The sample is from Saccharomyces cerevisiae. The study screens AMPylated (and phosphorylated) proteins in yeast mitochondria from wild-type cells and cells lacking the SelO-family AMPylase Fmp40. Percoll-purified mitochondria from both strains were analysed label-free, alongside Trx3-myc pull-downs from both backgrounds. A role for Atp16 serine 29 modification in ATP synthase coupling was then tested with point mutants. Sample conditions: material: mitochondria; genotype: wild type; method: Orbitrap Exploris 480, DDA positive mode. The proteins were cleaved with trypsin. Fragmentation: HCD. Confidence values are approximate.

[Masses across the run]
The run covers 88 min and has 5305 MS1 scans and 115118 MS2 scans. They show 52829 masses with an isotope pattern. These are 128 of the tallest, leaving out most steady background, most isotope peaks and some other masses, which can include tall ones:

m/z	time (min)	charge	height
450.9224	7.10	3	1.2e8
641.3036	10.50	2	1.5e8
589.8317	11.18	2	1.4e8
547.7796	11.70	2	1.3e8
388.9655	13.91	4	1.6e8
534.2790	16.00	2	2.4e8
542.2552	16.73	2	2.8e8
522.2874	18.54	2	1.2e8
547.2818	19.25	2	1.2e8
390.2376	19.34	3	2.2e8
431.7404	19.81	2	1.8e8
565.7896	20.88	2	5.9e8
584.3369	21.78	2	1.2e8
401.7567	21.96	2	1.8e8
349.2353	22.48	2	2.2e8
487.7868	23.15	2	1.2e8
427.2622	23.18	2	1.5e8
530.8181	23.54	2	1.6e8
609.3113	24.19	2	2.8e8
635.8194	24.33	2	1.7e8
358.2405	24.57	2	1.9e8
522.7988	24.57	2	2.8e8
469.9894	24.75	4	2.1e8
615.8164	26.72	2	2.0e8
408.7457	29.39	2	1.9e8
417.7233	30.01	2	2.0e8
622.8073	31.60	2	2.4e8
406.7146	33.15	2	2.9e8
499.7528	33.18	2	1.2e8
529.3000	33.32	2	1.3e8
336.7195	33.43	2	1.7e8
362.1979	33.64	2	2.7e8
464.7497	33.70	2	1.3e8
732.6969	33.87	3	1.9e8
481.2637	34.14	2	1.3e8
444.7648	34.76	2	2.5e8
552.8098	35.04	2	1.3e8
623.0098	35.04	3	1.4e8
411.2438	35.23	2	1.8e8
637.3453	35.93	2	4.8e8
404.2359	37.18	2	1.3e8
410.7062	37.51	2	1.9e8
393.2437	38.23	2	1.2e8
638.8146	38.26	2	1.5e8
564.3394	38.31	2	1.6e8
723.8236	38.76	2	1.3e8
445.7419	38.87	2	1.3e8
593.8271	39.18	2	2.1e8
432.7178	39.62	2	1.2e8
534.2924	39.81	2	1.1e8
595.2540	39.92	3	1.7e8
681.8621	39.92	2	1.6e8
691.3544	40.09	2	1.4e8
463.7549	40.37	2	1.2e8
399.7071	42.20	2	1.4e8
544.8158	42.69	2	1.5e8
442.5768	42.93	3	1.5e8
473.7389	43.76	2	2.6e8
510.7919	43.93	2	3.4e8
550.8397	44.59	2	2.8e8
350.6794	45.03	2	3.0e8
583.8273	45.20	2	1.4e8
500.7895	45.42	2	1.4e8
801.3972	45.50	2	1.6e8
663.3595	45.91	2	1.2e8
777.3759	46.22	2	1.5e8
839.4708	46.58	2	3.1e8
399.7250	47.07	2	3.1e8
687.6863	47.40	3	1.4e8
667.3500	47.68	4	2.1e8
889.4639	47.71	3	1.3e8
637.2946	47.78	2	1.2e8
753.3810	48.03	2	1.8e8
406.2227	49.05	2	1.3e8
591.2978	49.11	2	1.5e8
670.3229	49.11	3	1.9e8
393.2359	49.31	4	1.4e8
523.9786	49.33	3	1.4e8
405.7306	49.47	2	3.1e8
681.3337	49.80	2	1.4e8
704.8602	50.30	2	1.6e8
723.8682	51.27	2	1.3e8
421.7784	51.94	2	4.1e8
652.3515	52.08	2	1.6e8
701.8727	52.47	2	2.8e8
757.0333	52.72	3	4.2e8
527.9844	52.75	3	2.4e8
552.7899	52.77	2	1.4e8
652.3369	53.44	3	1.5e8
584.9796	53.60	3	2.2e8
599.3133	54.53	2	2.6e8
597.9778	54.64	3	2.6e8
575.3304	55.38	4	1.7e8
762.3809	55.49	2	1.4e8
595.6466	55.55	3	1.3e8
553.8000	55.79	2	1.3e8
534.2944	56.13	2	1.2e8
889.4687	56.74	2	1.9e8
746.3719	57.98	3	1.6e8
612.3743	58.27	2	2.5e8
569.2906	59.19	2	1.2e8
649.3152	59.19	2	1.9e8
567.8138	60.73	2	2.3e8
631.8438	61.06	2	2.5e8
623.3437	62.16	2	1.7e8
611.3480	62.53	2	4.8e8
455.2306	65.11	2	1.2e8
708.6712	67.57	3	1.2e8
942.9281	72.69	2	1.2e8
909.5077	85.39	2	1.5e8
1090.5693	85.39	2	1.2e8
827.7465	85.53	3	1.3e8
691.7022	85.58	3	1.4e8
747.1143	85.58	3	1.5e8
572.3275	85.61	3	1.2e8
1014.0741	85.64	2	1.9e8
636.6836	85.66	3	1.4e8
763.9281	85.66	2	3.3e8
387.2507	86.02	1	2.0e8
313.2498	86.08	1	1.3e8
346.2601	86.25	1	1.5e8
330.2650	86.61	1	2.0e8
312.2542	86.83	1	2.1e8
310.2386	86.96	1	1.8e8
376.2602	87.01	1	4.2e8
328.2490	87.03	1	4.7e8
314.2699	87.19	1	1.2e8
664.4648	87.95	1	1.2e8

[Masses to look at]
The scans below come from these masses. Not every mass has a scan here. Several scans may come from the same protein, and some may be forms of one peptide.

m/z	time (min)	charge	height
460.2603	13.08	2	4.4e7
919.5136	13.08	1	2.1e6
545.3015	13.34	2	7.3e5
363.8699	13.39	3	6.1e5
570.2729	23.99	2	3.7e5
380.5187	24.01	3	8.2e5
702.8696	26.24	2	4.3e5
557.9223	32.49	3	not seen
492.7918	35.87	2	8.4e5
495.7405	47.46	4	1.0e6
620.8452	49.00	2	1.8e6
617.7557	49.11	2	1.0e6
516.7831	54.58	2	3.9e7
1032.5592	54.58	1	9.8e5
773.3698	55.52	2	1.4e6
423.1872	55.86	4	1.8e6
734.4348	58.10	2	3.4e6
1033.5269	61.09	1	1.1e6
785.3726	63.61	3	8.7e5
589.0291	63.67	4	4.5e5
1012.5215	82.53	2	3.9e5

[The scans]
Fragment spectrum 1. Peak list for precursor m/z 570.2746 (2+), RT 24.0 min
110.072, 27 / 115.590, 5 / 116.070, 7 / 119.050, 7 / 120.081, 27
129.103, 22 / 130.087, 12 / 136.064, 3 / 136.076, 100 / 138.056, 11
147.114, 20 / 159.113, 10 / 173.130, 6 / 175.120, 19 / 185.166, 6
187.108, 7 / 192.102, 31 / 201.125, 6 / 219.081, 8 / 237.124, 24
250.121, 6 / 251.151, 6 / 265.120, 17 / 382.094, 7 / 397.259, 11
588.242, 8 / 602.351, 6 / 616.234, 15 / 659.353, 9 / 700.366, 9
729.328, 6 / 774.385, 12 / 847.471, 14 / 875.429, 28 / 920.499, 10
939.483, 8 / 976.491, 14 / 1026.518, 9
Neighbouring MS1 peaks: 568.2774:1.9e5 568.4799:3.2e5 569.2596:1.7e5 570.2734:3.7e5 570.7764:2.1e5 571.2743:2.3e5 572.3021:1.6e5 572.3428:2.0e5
Fragment ions:
147.114: y1 +K
397.259: y3 +HI
659.353: y5 +FD
774.385: y6 +D
875.429: y7 +T
265.120: b2 +YT
129.103: y1-H2O
130.087: y1-NH3
237.124: a2
251.151: internal-HI
110.072: imm(H)
120.081: imm(F)
136.076: imm(Y)
Peptide call: YTTDFDHIK (very high)
Source protein: Glutathione S-transferase omega-like 2 (ECM4, P36156)

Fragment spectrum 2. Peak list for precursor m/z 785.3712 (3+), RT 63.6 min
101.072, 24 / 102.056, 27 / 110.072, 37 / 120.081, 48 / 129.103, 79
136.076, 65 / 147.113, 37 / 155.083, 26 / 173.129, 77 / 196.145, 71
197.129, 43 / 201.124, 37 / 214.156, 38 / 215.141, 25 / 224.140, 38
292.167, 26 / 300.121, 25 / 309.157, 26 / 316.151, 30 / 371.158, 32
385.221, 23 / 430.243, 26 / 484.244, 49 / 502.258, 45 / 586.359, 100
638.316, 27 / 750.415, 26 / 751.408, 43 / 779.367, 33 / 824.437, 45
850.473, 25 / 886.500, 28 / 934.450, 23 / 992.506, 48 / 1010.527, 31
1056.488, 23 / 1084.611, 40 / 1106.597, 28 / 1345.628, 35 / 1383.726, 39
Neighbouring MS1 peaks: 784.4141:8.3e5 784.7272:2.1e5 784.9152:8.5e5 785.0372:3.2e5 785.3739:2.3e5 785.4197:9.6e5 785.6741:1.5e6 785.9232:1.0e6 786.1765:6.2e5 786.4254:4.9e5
Fragment ions:
824.437: y8
1010.527: y9 +W
934.450: y16++
1056.488: y18++ +ED
385.221: y4-NH3
992.506: y9-H2O
224.140: b2-H2O
101.072: a1
214.156: a2
779.367: precursor-NH3+++
102.056: imm(E)
110.072: imm(H)
120.081: imm(F)
Peptide call: QLEDSEDFLEHWHDVAGGIR isolated at M+1 (low)
Source protein: Glutathione S-transferase omega-like 2 (ECM4, P36156), if the peptide is right

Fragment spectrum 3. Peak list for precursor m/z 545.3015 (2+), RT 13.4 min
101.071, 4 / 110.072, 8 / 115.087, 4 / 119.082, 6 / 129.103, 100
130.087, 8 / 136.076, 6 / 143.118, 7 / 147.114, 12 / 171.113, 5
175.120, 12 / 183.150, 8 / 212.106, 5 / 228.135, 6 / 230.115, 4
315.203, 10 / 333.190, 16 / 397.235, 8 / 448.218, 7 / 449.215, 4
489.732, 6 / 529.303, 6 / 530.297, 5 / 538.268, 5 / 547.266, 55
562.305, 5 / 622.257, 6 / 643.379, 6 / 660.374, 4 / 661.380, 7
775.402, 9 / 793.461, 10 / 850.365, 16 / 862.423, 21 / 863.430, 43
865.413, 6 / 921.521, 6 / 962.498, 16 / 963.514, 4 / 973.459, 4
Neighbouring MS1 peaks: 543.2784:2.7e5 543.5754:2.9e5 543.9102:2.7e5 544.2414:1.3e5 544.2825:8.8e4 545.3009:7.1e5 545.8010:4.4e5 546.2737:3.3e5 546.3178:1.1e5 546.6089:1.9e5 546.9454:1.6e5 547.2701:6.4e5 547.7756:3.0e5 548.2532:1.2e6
Fragment ions:
175.120: y1 +R
333.190: y3 +AS
448.218: y4 +N[Deamidated]
660.374: y6 +VL
775.402: y7 +D
862.423: y8 +S
315.203: b3 +KVS
529.303: b5 +DV
Peptide call: KVSDVLN[Deamidated]ASR (very high)
Source protein: ATP synthase subunit 4, mitochondrial (ATP4, P05626)

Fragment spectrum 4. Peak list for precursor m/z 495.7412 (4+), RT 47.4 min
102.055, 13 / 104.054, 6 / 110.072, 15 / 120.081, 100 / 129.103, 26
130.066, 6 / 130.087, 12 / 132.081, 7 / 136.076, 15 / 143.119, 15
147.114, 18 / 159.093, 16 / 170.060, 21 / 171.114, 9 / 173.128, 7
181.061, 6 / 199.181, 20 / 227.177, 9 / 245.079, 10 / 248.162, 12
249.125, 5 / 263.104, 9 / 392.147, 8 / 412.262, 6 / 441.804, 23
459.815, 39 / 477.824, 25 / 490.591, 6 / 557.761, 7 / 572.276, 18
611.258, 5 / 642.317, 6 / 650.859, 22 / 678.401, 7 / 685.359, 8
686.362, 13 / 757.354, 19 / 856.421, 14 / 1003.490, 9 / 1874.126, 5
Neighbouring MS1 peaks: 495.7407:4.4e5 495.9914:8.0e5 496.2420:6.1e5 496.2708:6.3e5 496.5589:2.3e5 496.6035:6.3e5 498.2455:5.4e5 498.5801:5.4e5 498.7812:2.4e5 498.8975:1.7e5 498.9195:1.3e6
Fragment ions:
147.114: y1 +K
642.317: y5
757.354: y6 +D
856.421: y7 +V
1003.490: y8 +F
227.177: b2 +IL
129.103: y1-H2O
130.087: y1-NH3
557.761: y9-H2O++
199.181: a2
392.147: internal-FDE
102.055: imm(E)
110.072: imm(H)
120.081: imm(F)
Peptide call: ILNSSAFDEFVDDDHKK (high)
Source protein: Glutathione S-transferase omega-like 2 (ECM4, P36156)

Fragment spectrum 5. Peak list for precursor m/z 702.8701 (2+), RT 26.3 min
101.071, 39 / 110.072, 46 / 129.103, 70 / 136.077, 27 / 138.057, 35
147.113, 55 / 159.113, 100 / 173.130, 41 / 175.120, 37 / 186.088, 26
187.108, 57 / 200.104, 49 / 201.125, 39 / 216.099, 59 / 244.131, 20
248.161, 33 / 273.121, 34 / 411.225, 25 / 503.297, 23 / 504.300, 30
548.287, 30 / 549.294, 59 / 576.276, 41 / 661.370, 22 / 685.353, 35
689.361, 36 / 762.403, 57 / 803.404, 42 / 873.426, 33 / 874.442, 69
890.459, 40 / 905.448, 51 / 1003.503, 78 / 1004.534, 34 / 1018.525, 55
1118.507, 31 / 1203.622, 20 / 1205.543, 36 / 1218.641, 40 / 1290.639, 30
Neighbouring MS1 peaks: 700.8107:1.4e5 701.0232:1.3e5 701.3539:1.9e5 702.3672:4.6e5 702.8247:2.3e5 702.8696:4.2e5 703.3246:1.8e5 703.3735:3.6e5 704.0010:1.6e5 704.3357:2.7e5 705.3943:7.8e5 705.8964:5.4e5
Fragment ions:
147.113: y1 +K
248.161: y2 +T
549.294: y5 +AET
762.403: y7 +NV
890.459: y8 +Q
1218.641: y11 +SQL
187.108: b2 +SV
129.103: y1-H2O
873.426: y8-NH3
159.113: a2
101.071: imm(Q)
Peptide call: SVSQLQNVAETTK (very high)
Source protein: ATP synthase subunit 4, mitochondrial (ATP4, P05626)

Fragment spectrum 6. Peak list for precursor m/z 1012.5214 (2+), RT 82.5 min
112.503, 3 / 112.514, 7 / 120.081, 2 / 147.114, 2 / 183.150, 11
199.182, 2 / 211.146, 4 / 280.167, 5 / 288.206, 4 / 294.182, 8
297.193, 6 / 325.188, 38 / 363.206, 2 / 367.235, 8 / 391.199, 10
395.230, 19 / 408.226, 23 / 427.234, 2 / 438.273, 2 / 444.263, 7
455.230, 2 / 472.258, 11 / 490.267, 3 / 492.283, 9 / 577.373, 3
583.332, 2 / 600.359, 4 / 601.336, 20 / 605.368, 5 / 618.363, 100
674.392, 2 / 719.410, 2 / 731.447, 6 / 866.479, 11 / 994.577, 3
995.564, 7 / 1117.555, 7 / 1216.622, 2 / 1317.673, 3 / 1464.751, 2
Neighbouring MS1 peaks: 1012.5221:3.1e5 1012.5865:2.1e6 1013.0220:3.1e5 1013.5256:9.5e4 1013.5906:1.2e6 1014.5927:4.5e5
Fragment ions:
288.206: y2 +IR
1117.555: y10
1216.622: y11 +V
1317.673: y12 +T
1464.751: y13 +F
395.230: b4-H2O
199.182: a2
120.081: imm(F)
Peptide call: ILGEFFTVGDQLTEADIR (high)
Source protein: Glutathione S-transferase omega-like 2 (ECM4, P36156)

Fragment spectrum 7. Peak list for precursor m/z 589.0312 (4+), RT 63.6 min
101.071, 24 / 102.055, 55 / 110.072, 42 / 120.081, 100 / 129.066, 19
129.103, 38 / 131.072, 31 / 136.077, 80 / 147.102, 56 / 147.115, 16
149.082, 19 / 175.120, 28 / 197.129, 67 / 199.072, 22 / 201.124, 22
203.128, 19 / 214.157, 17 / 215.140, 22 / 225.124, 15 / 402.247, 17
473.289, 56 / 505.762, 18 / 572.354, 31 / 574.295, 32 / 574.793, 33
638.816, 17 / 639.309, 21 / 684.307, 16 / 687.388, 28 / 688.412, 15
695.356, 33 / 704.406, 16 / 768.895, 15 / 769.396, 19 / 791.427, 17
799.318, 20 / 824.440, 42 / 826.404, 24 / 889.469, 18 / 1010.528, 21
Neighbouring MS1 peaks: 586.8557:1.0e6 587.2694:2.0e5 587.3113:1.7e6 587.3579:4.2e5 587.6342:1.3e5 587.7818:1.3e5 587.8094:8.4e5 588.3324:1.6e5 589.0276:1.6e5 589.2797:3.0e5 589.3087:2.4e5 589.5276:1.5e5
Fragment ions:
175.120: y1 +R
402.247: y4 +GGI
473.289: y5 +A
572.354: y6 +V
687.388: y7 +D
824.440: y8 +H
1010.528: y9 +W
505.762: y9++
574.295: y10++ +H
638.816: y11++ +E
695.356: y12++ +L
768.895: y13++ +F
826.404: y14++ +D
225.124: b2-NH3
799.318: b7-H2O
101.071: a1
214.157: a2
129.066: internal-AG
102.055: imm(E)
110.072: imm(H)
120.081: imm(F)
574.793: y10++ isotope
769.396: y13++ isotope
Peptide call: QLEDSEDFLEHWHDVAGGIR (very high)
Source protein: Glutathione S-transferase omega-like 2 (ECM4, P36156)

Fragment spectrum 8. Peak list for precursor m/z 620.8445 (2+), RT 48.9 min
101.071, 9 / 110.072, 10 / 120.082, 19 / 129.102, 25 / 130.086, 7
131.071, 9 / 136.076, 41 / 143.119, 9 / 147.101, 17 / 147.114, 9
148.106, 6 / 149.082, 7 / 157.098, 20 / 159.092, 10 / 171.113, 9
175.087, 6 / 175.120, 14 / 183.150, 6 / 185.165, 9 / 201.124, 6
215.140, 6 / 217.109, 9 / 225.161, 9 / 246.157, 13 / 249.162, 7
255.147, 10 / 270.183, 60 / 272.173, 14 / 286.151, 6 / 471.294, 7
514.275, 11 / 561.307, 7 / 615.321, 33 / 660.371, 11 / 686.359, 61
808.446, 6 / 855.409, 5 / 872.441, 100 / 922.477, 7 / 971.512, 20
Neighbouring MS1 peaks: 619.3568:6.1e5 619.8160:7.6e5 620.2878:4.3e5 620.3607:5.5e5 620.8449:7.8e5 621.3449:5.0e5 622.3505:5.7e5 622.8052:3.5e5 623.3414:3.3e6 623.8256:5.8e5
Fragment ions:
175.120: y1 +R
272.173: y2 +P
514.275: y5 +GNA
615.321: y6 +T
686.359: y7 +A
872.441: y8 +W
971.512: y9 +V
157.098: b2 +GV
270.183: b3 +L
255.147: y2-NH3
855.409: y8-NH3
129.102: a2
159.092: imm(W)
Peptide call: GVLVWATGNAPR (very high)
Source protein: External NADH-ubiquinone oxidoreductase 1, mitochondrial (NDE1, P40215)

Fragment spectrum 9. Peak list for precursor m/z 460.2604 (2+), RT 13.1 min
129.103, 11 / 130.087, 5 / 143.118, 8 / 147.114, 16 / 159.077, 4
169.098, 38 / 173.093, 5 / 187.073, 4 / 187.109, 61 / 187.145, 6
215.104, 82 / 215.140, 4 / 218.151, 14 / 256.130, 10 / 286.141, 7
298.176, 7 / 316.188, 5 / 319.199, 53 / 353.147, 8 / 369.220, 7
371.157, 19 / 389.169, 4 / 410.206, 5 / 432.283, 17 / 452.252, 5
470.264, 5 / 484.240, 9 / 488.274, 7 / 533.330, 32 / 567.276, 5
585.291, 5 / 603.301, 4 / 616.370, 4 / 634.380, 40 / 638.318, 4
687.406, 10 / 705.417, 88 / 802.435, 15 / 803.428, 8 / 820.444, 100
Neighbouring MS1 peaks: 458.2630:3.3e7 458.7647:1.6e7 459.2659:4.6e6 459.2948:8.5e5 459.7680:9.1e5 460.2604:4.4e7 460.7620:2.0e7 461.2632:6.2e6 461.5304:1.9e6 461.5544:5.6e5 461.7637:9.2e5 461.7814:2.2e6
Fragment ions:
147.114: y1 +K
218.151: y2 +A
319.199: y3 +T
432.283: y4 +I
533.330: y5 +T
634.380: y6 +T
705.417: y7 +A
820.444: y8 +D
215.104: b2 +VD
286.141: b3 +A
129.103: y1-H2O
130.087: y1-NH3
616.370: y6-H2O
687.406: y7-H2O
802.435: y8-H2O
187.109: a2
159.077: internal-DA-CO
173.093: internal-AT
187.073: internal-DA
187.145: internal-TI-CO
215.140: internal-TI
298.176: internal-TTI-H2O
316.188: internal-TTI
389.169: internal-DATT
Peptide call: VDATTITAK (very high)
Source protein: External NADH-ubiquinone oxidoreductase 1, mitochondrial (NDE1, P40215)

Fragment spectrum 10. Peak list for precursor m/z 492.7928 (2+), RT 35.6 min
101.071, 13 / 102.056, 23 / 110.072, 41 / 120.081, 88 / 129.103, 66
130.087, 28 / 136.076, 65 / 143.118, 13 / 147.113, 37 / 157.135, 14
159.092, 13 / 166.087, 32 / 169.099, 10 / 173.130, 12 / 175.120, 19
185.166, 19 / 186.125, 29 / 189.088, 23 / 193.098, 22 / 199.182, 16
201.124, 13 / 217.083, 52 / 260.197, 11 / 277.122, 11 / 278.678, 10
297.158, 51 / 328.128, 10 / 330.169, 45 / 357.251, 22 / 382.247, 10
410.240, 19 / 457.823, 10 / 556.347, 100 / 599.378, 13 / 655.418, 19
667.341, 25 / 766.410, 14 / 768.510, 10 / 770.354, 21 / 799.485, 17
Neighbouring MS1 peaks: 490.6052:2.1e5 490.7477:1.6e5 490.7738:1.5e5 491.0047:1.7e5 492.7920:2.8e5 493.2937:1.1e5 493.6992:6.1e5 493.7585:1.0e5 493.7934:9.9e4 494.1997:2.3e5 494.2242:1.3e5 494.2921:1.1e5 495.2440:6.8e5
Fragment ions:
147.113: y1 +K
260.197: y2 +L
556.347: y5 +PAQ
278.678: y5++
655.418: y6 +V
768.510: y7 +L
217.083: b2 +TD
330.169: b3 +L
129.103: y1-H2O
130.087: y1-NH3
189.088: a2
297.158: internal-PAQ
410.240: internal-PAQL
101.071: imm(Q)
Peptide call: TDLVPAQLK (very high)
Source protein: Glutathione S-transferase omega-like 2 (ECM4, P36156)

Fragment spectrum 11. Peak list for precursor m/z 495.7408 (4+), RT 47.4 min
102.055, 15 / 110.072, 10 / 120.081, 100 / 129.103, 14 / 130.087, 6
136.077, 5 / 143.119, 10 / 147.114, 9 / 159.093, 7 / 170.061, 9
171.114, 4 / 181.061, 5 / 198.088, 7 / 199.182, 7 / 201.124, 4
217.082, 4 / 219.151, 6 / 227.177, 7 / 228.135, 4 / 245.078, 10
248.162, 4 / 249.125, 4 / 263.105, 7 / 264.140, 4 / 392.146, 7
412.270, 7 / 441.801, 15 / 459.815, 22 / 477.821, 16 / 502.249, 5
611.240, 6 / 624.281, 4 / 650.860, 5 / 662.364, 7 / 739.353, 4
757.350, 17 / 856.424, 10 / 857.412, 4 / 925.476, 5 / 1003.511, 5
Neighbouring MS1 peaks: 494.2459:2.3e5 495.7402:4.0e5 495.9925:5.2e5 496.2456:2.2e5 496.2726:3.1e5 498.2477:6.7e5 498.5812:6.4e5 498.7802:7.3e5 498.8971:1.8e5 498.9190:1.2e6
Same precursor as scan 4 and at about the same time. Shared peaks include scan 4's b2, y1, y6 and y7.
Fragment ions:
147.114: y1 +K
412.270: y3 +HK
757.350: y6 +DDD
856.424: y7 +V
502.249: y8++ +F
624.281: y10++ +DE
227.177: b2 +IL
129.103: y1-H2O
130.087: y1-NH3
199.182: a2
217.082: internal-DE-CO
228.135: internal-LN
245.078: internal-DE
263.105: internal-FD
392.146: internal-FDE
102.055: imm(E)
110.072: imm(H)
120.081: imm(F)
Peptide call: ILNSSAFDEFVDDDHKK (high)
Source protein: Glutathione S-transferase omega-like 2 (ECM4, P36156)

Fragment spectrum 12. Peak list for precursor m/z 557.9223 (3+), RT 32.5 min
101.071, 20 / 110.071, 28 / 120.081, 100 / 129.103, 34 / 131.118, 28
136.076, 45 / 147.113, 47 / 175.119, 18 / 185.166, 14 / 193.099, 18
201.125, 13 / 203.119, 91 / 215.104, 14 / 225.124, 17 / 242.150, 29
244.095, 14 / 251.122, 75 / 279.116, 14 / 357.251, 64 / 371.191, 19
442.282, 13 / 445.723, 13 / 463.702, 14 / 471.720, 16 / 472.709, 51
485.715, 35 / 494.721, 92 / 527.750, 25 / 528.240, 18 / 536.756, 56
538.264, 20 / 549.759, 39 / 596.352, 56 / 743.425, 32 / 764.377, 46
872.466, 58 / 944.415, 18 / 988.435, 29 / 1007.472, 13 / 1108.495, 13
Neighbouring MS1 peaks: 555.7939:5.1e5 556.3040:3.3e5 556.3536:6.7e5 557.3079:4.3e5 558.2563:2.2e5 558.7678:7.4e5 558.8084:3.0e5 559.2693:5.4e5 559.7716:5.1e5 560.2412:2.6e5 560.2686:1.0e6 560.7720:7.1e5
Fragment ions:
147.113: y1 +K
764.377: y6
1007.472: y8 +NE
1108.495: y9 +T
279.116: b2 +FM
129.103: y1-H2O
251.122: a2
110.071: imm(H)
120.081: imm(F)
136.076: imm(Y)
Peptide call: FMVDATNEPHYGYK (high)
Source protein: Glutathione S-transferase omega-like 2 (ECM4, P36156)
Apparently also in the isolation window: LQEFPQPVR, charge 2, m/z 557.31; its peaks: y1 175.119, b2 242.150, b3 371.191, y5 596.352, y6 743.425, y7 872.466

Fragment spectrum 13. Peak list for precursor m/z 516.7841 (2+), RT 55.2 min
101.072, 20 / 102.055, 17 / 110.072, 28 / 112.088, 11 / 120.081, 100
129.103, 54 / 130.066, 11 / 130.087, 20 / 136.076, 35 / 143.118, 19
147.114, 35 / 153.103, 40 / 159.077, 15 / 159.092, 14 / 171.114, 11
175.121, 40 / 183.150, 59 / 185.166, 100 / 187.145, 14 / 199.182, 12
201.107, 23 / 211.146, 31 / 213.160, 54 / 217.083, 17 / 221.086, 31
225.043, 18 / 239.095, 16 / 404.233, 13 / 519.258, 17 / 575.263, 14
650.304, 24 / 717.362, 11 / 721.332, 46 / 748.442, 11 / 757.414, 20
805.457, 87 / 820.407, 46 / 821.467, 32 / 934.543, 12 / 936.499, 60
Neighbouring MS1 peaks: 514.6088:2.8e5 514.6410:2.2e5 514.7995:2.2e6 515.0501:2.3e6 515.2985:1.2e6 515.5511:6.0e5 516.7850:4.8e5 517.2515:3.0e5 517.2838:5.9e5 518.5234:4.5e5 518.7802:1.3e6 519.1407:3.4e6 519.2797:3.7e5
Fragment ions:
147.114: y1 +K
404.233: y3 +WA
519.258: y4 +D
650.304: y5 +M
721.332: y6 +A
820.407: y7 +V
213.160: b2 +VL
129.103: y1-H2O
130.087: y1-NH3
185.166: a2
159.092: imm(W)
Peptide call: VLVAMDWAK (very high)
Source protein: External NADH-ubiquinone oxidoreductase 1, mitochondrial (NDE1, P40215)

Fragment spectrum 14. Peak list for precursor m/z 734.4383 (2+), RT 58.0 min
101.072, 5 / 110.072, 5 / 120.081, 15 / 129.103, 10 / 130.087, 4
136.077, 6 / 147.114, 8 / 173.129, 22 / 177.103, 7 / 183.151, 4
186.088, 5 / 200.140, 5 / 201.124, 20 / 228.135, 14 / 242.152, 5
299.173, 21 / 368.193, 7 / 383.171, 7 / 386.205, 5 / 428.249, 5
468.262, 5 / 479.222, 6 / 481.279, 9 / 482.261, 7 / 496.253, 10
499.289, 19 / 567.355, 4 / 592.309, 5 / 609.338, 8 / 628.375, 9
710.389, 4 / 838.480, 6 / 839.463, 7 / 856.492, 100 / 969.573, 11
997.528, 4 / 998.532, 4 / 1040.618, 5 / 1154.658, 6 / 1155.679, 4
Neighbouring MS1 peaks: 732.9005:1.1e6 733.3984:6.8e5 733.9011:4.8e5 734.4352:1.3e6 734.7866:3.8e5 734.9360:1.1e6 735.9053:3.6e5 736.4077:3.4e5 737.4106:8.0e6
Fragment ions:
147.114: y1 +K
856.492: y8
969.573: y9 +I
1040.618: y10 +A
1154.658: y11 +N
201.124: b2 +SI
428.249: b4 +IN
499.289: b5 +A
129.103: y1-H2O
130.087: y1-NH3
838.480: y8-H2O
839.463: y8-NH3
481.279: b5-H2O
482.261: b5-NH3
173.129: a2
186.088: internal-NA
200.140: internal-IN-CO
228.135: internal-IN
299.173: internal-INA
383.171: internal-PGNN
496.253: internal-PGNNI
609.338: internal-PGNNIL
Peptide call: SIINAIPGNNILTK (high)
Source protein: ATP synthase subunit 4, mitochondrial (ATP4, P05626)

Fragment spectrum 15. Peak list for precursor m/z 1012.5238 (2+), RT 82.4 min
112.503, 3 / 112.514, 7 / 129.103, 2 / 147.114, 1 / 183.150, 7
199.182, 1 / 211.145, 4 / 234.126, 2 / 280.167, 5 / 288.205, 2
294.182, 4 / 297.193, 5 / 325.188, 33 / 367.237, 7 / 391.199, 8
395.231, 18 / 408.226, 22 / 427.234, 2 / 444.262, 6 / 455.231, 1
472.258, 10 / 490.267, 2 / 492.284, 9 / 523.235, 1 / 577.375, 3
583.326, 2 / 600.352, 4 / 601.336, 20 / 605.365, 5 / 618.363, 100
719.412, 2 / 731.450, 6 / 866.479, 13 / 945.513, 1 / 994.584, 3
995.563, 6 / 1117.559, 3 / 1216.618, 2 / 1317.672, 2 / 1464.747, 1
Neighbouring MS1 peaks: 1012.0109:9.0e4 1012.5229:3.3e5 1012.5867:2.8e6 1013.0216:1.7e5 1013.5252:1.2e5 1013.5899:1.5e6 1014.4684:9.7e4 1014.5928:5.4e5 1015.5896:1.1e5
The same precursor as scan 6 and at about the same time. Recurring here: scan 6's y2, y10, y11, y12 and y13.
Fragment ions:
288.205: y2 +IR
945.513: y8
1117.559: y10 +GD
1216.618: y11 +V
1317.672: y12 +T
1464.747: y13 +F
395.231: b4-H2O
199.182: a2
Peptide call: ILGEFFTVGDQLTEADIR (high)
Source protein: Glutathione S-transferase omega-like 2 (ECM4, P36156)

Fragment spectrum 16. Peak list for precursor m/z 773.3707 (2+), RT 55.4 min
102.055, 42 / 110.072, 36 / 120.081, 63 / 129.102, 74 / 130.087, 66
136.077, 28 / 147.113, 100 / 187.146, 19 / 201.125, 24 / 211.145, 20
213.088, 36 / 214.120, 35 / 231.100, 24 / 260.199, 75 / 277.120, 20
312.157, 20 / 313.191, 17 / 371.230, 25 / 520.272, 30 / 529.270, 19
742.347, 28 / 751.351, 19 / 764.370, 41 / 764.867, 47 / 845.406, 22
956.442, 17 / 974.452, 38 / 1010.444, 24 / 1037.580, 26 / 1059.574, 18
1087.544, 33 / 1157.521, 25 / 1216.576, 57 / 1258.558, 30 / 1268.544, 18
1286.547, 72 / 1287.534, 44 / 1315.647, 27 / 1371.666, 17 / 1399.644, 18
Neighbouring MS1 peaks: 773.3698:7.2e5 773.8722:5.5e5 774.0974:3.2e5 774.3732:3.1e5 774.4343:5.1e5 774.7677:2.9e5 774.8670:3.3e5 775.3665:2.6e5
Fragment ions:
147.113: y1 +K
260.199: y2 +L
845.406: y7
974.452: y8 +E
1087.544: y9 +L
1216.576: y10 +E
1315.647: y11 +V
231.100: b2 +ET
1010.444: b9
1157.521: b10 +F
1286.547: b11 +E
1399.644: b12 +L
129.102: y1-H2O
130.087: y1-NH3
371.230: y3-H2O
956.442: y8-H2O
213.088: b2-H2O
312.157: b3-H2O
1268.544: b11-H2O
102.055: a1
1258.558: a11
764.370: precursor-H2O++
764.867: precursor-NH3++
201.125: internal-TV
277.120: internal-FE
120.081: imm(F)
Peptide call: ETVELESEAFELK plus a sodium ion in place of a proton (+21.982 Da), site not determined (high)
Source protein: ATP synthase subunit 4, mitochondrial (ATP4, P05626)

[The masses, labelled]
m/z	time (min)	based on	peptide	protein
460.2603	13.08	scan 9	VDATTITAK	NDE1
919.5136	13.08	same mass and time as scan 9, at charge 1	VDATTITAK	NDE1
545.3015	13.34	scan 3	KVSDVLN[Deamidated]ASR	ATP4
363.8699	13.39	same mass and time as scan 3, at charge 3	KVSDVLN[Deamidated]ASR	ATP4
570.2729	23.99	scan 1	YTTDFDHIK	ECM4
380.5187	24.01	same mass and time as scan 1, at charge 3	YTTDFDHIK	ECM4
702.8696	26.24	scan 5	SVSQLQNVAETTK	ATP4
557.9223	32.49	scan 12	FMVDATNEPHYGYK	ECM4
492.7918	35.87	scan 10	TDLVPAQLK	ECM4
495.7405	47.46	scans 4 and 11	ILNSSAFDEFVDDDHKK	ECM4
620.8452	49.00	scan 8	GVLVWATGNAPR	NDE1
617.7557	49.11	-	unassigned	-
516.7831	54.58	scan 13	VLVAMDWAK	NDE1
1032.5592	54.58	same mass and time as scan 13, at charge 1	VLVAMDWAK	NDE1
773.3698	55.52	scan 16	ETVELESEAFELK + a sodium ion in place of a proton (+21.982 Da) (site open)	ATP4
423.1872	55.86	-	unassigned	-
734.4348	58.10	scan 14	SIINAIPGNNILTK	ATP4
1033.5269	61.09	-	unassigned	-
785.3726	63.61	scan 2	QLEDSEDFLEHWHDVAGGIR isolated at M+1 (uncertain)	ECM4, if the peptide is right
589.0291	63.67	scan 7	QLEDSEDFLEHWHDVAGGIR	ECM4
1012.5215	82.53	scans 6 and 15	ILGEFFTVGDQLTEADIR	ECM4

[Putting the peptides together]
- Scans 1, 4, 6, 7, 10, 11, 12 and 15: 6 peptides of Glutathione S-transferase omega-like 2 (ECM4, P36156). These scans cover residues 87-106, 126-139, 180-205, 272-289 and 335-343 of its 370 residues. Scan 2 may belong here too.
- Scans 3, 5, 14 and 16: 4 peptides of ATP synthase subunit 4, mitochondrial (ATP4, P05626). These scans cover residues 52-65, 122-131, 144-156 and 164-176 of its 244 residues.
- Scans 8, 9 and 13: 3 peptides of External NADH-ubiquinone oxidoreductase 1, mitochondrial (NDE1, P40215). These scans cover residues 355-363, 375-386 and 542-550 of its 560 residues.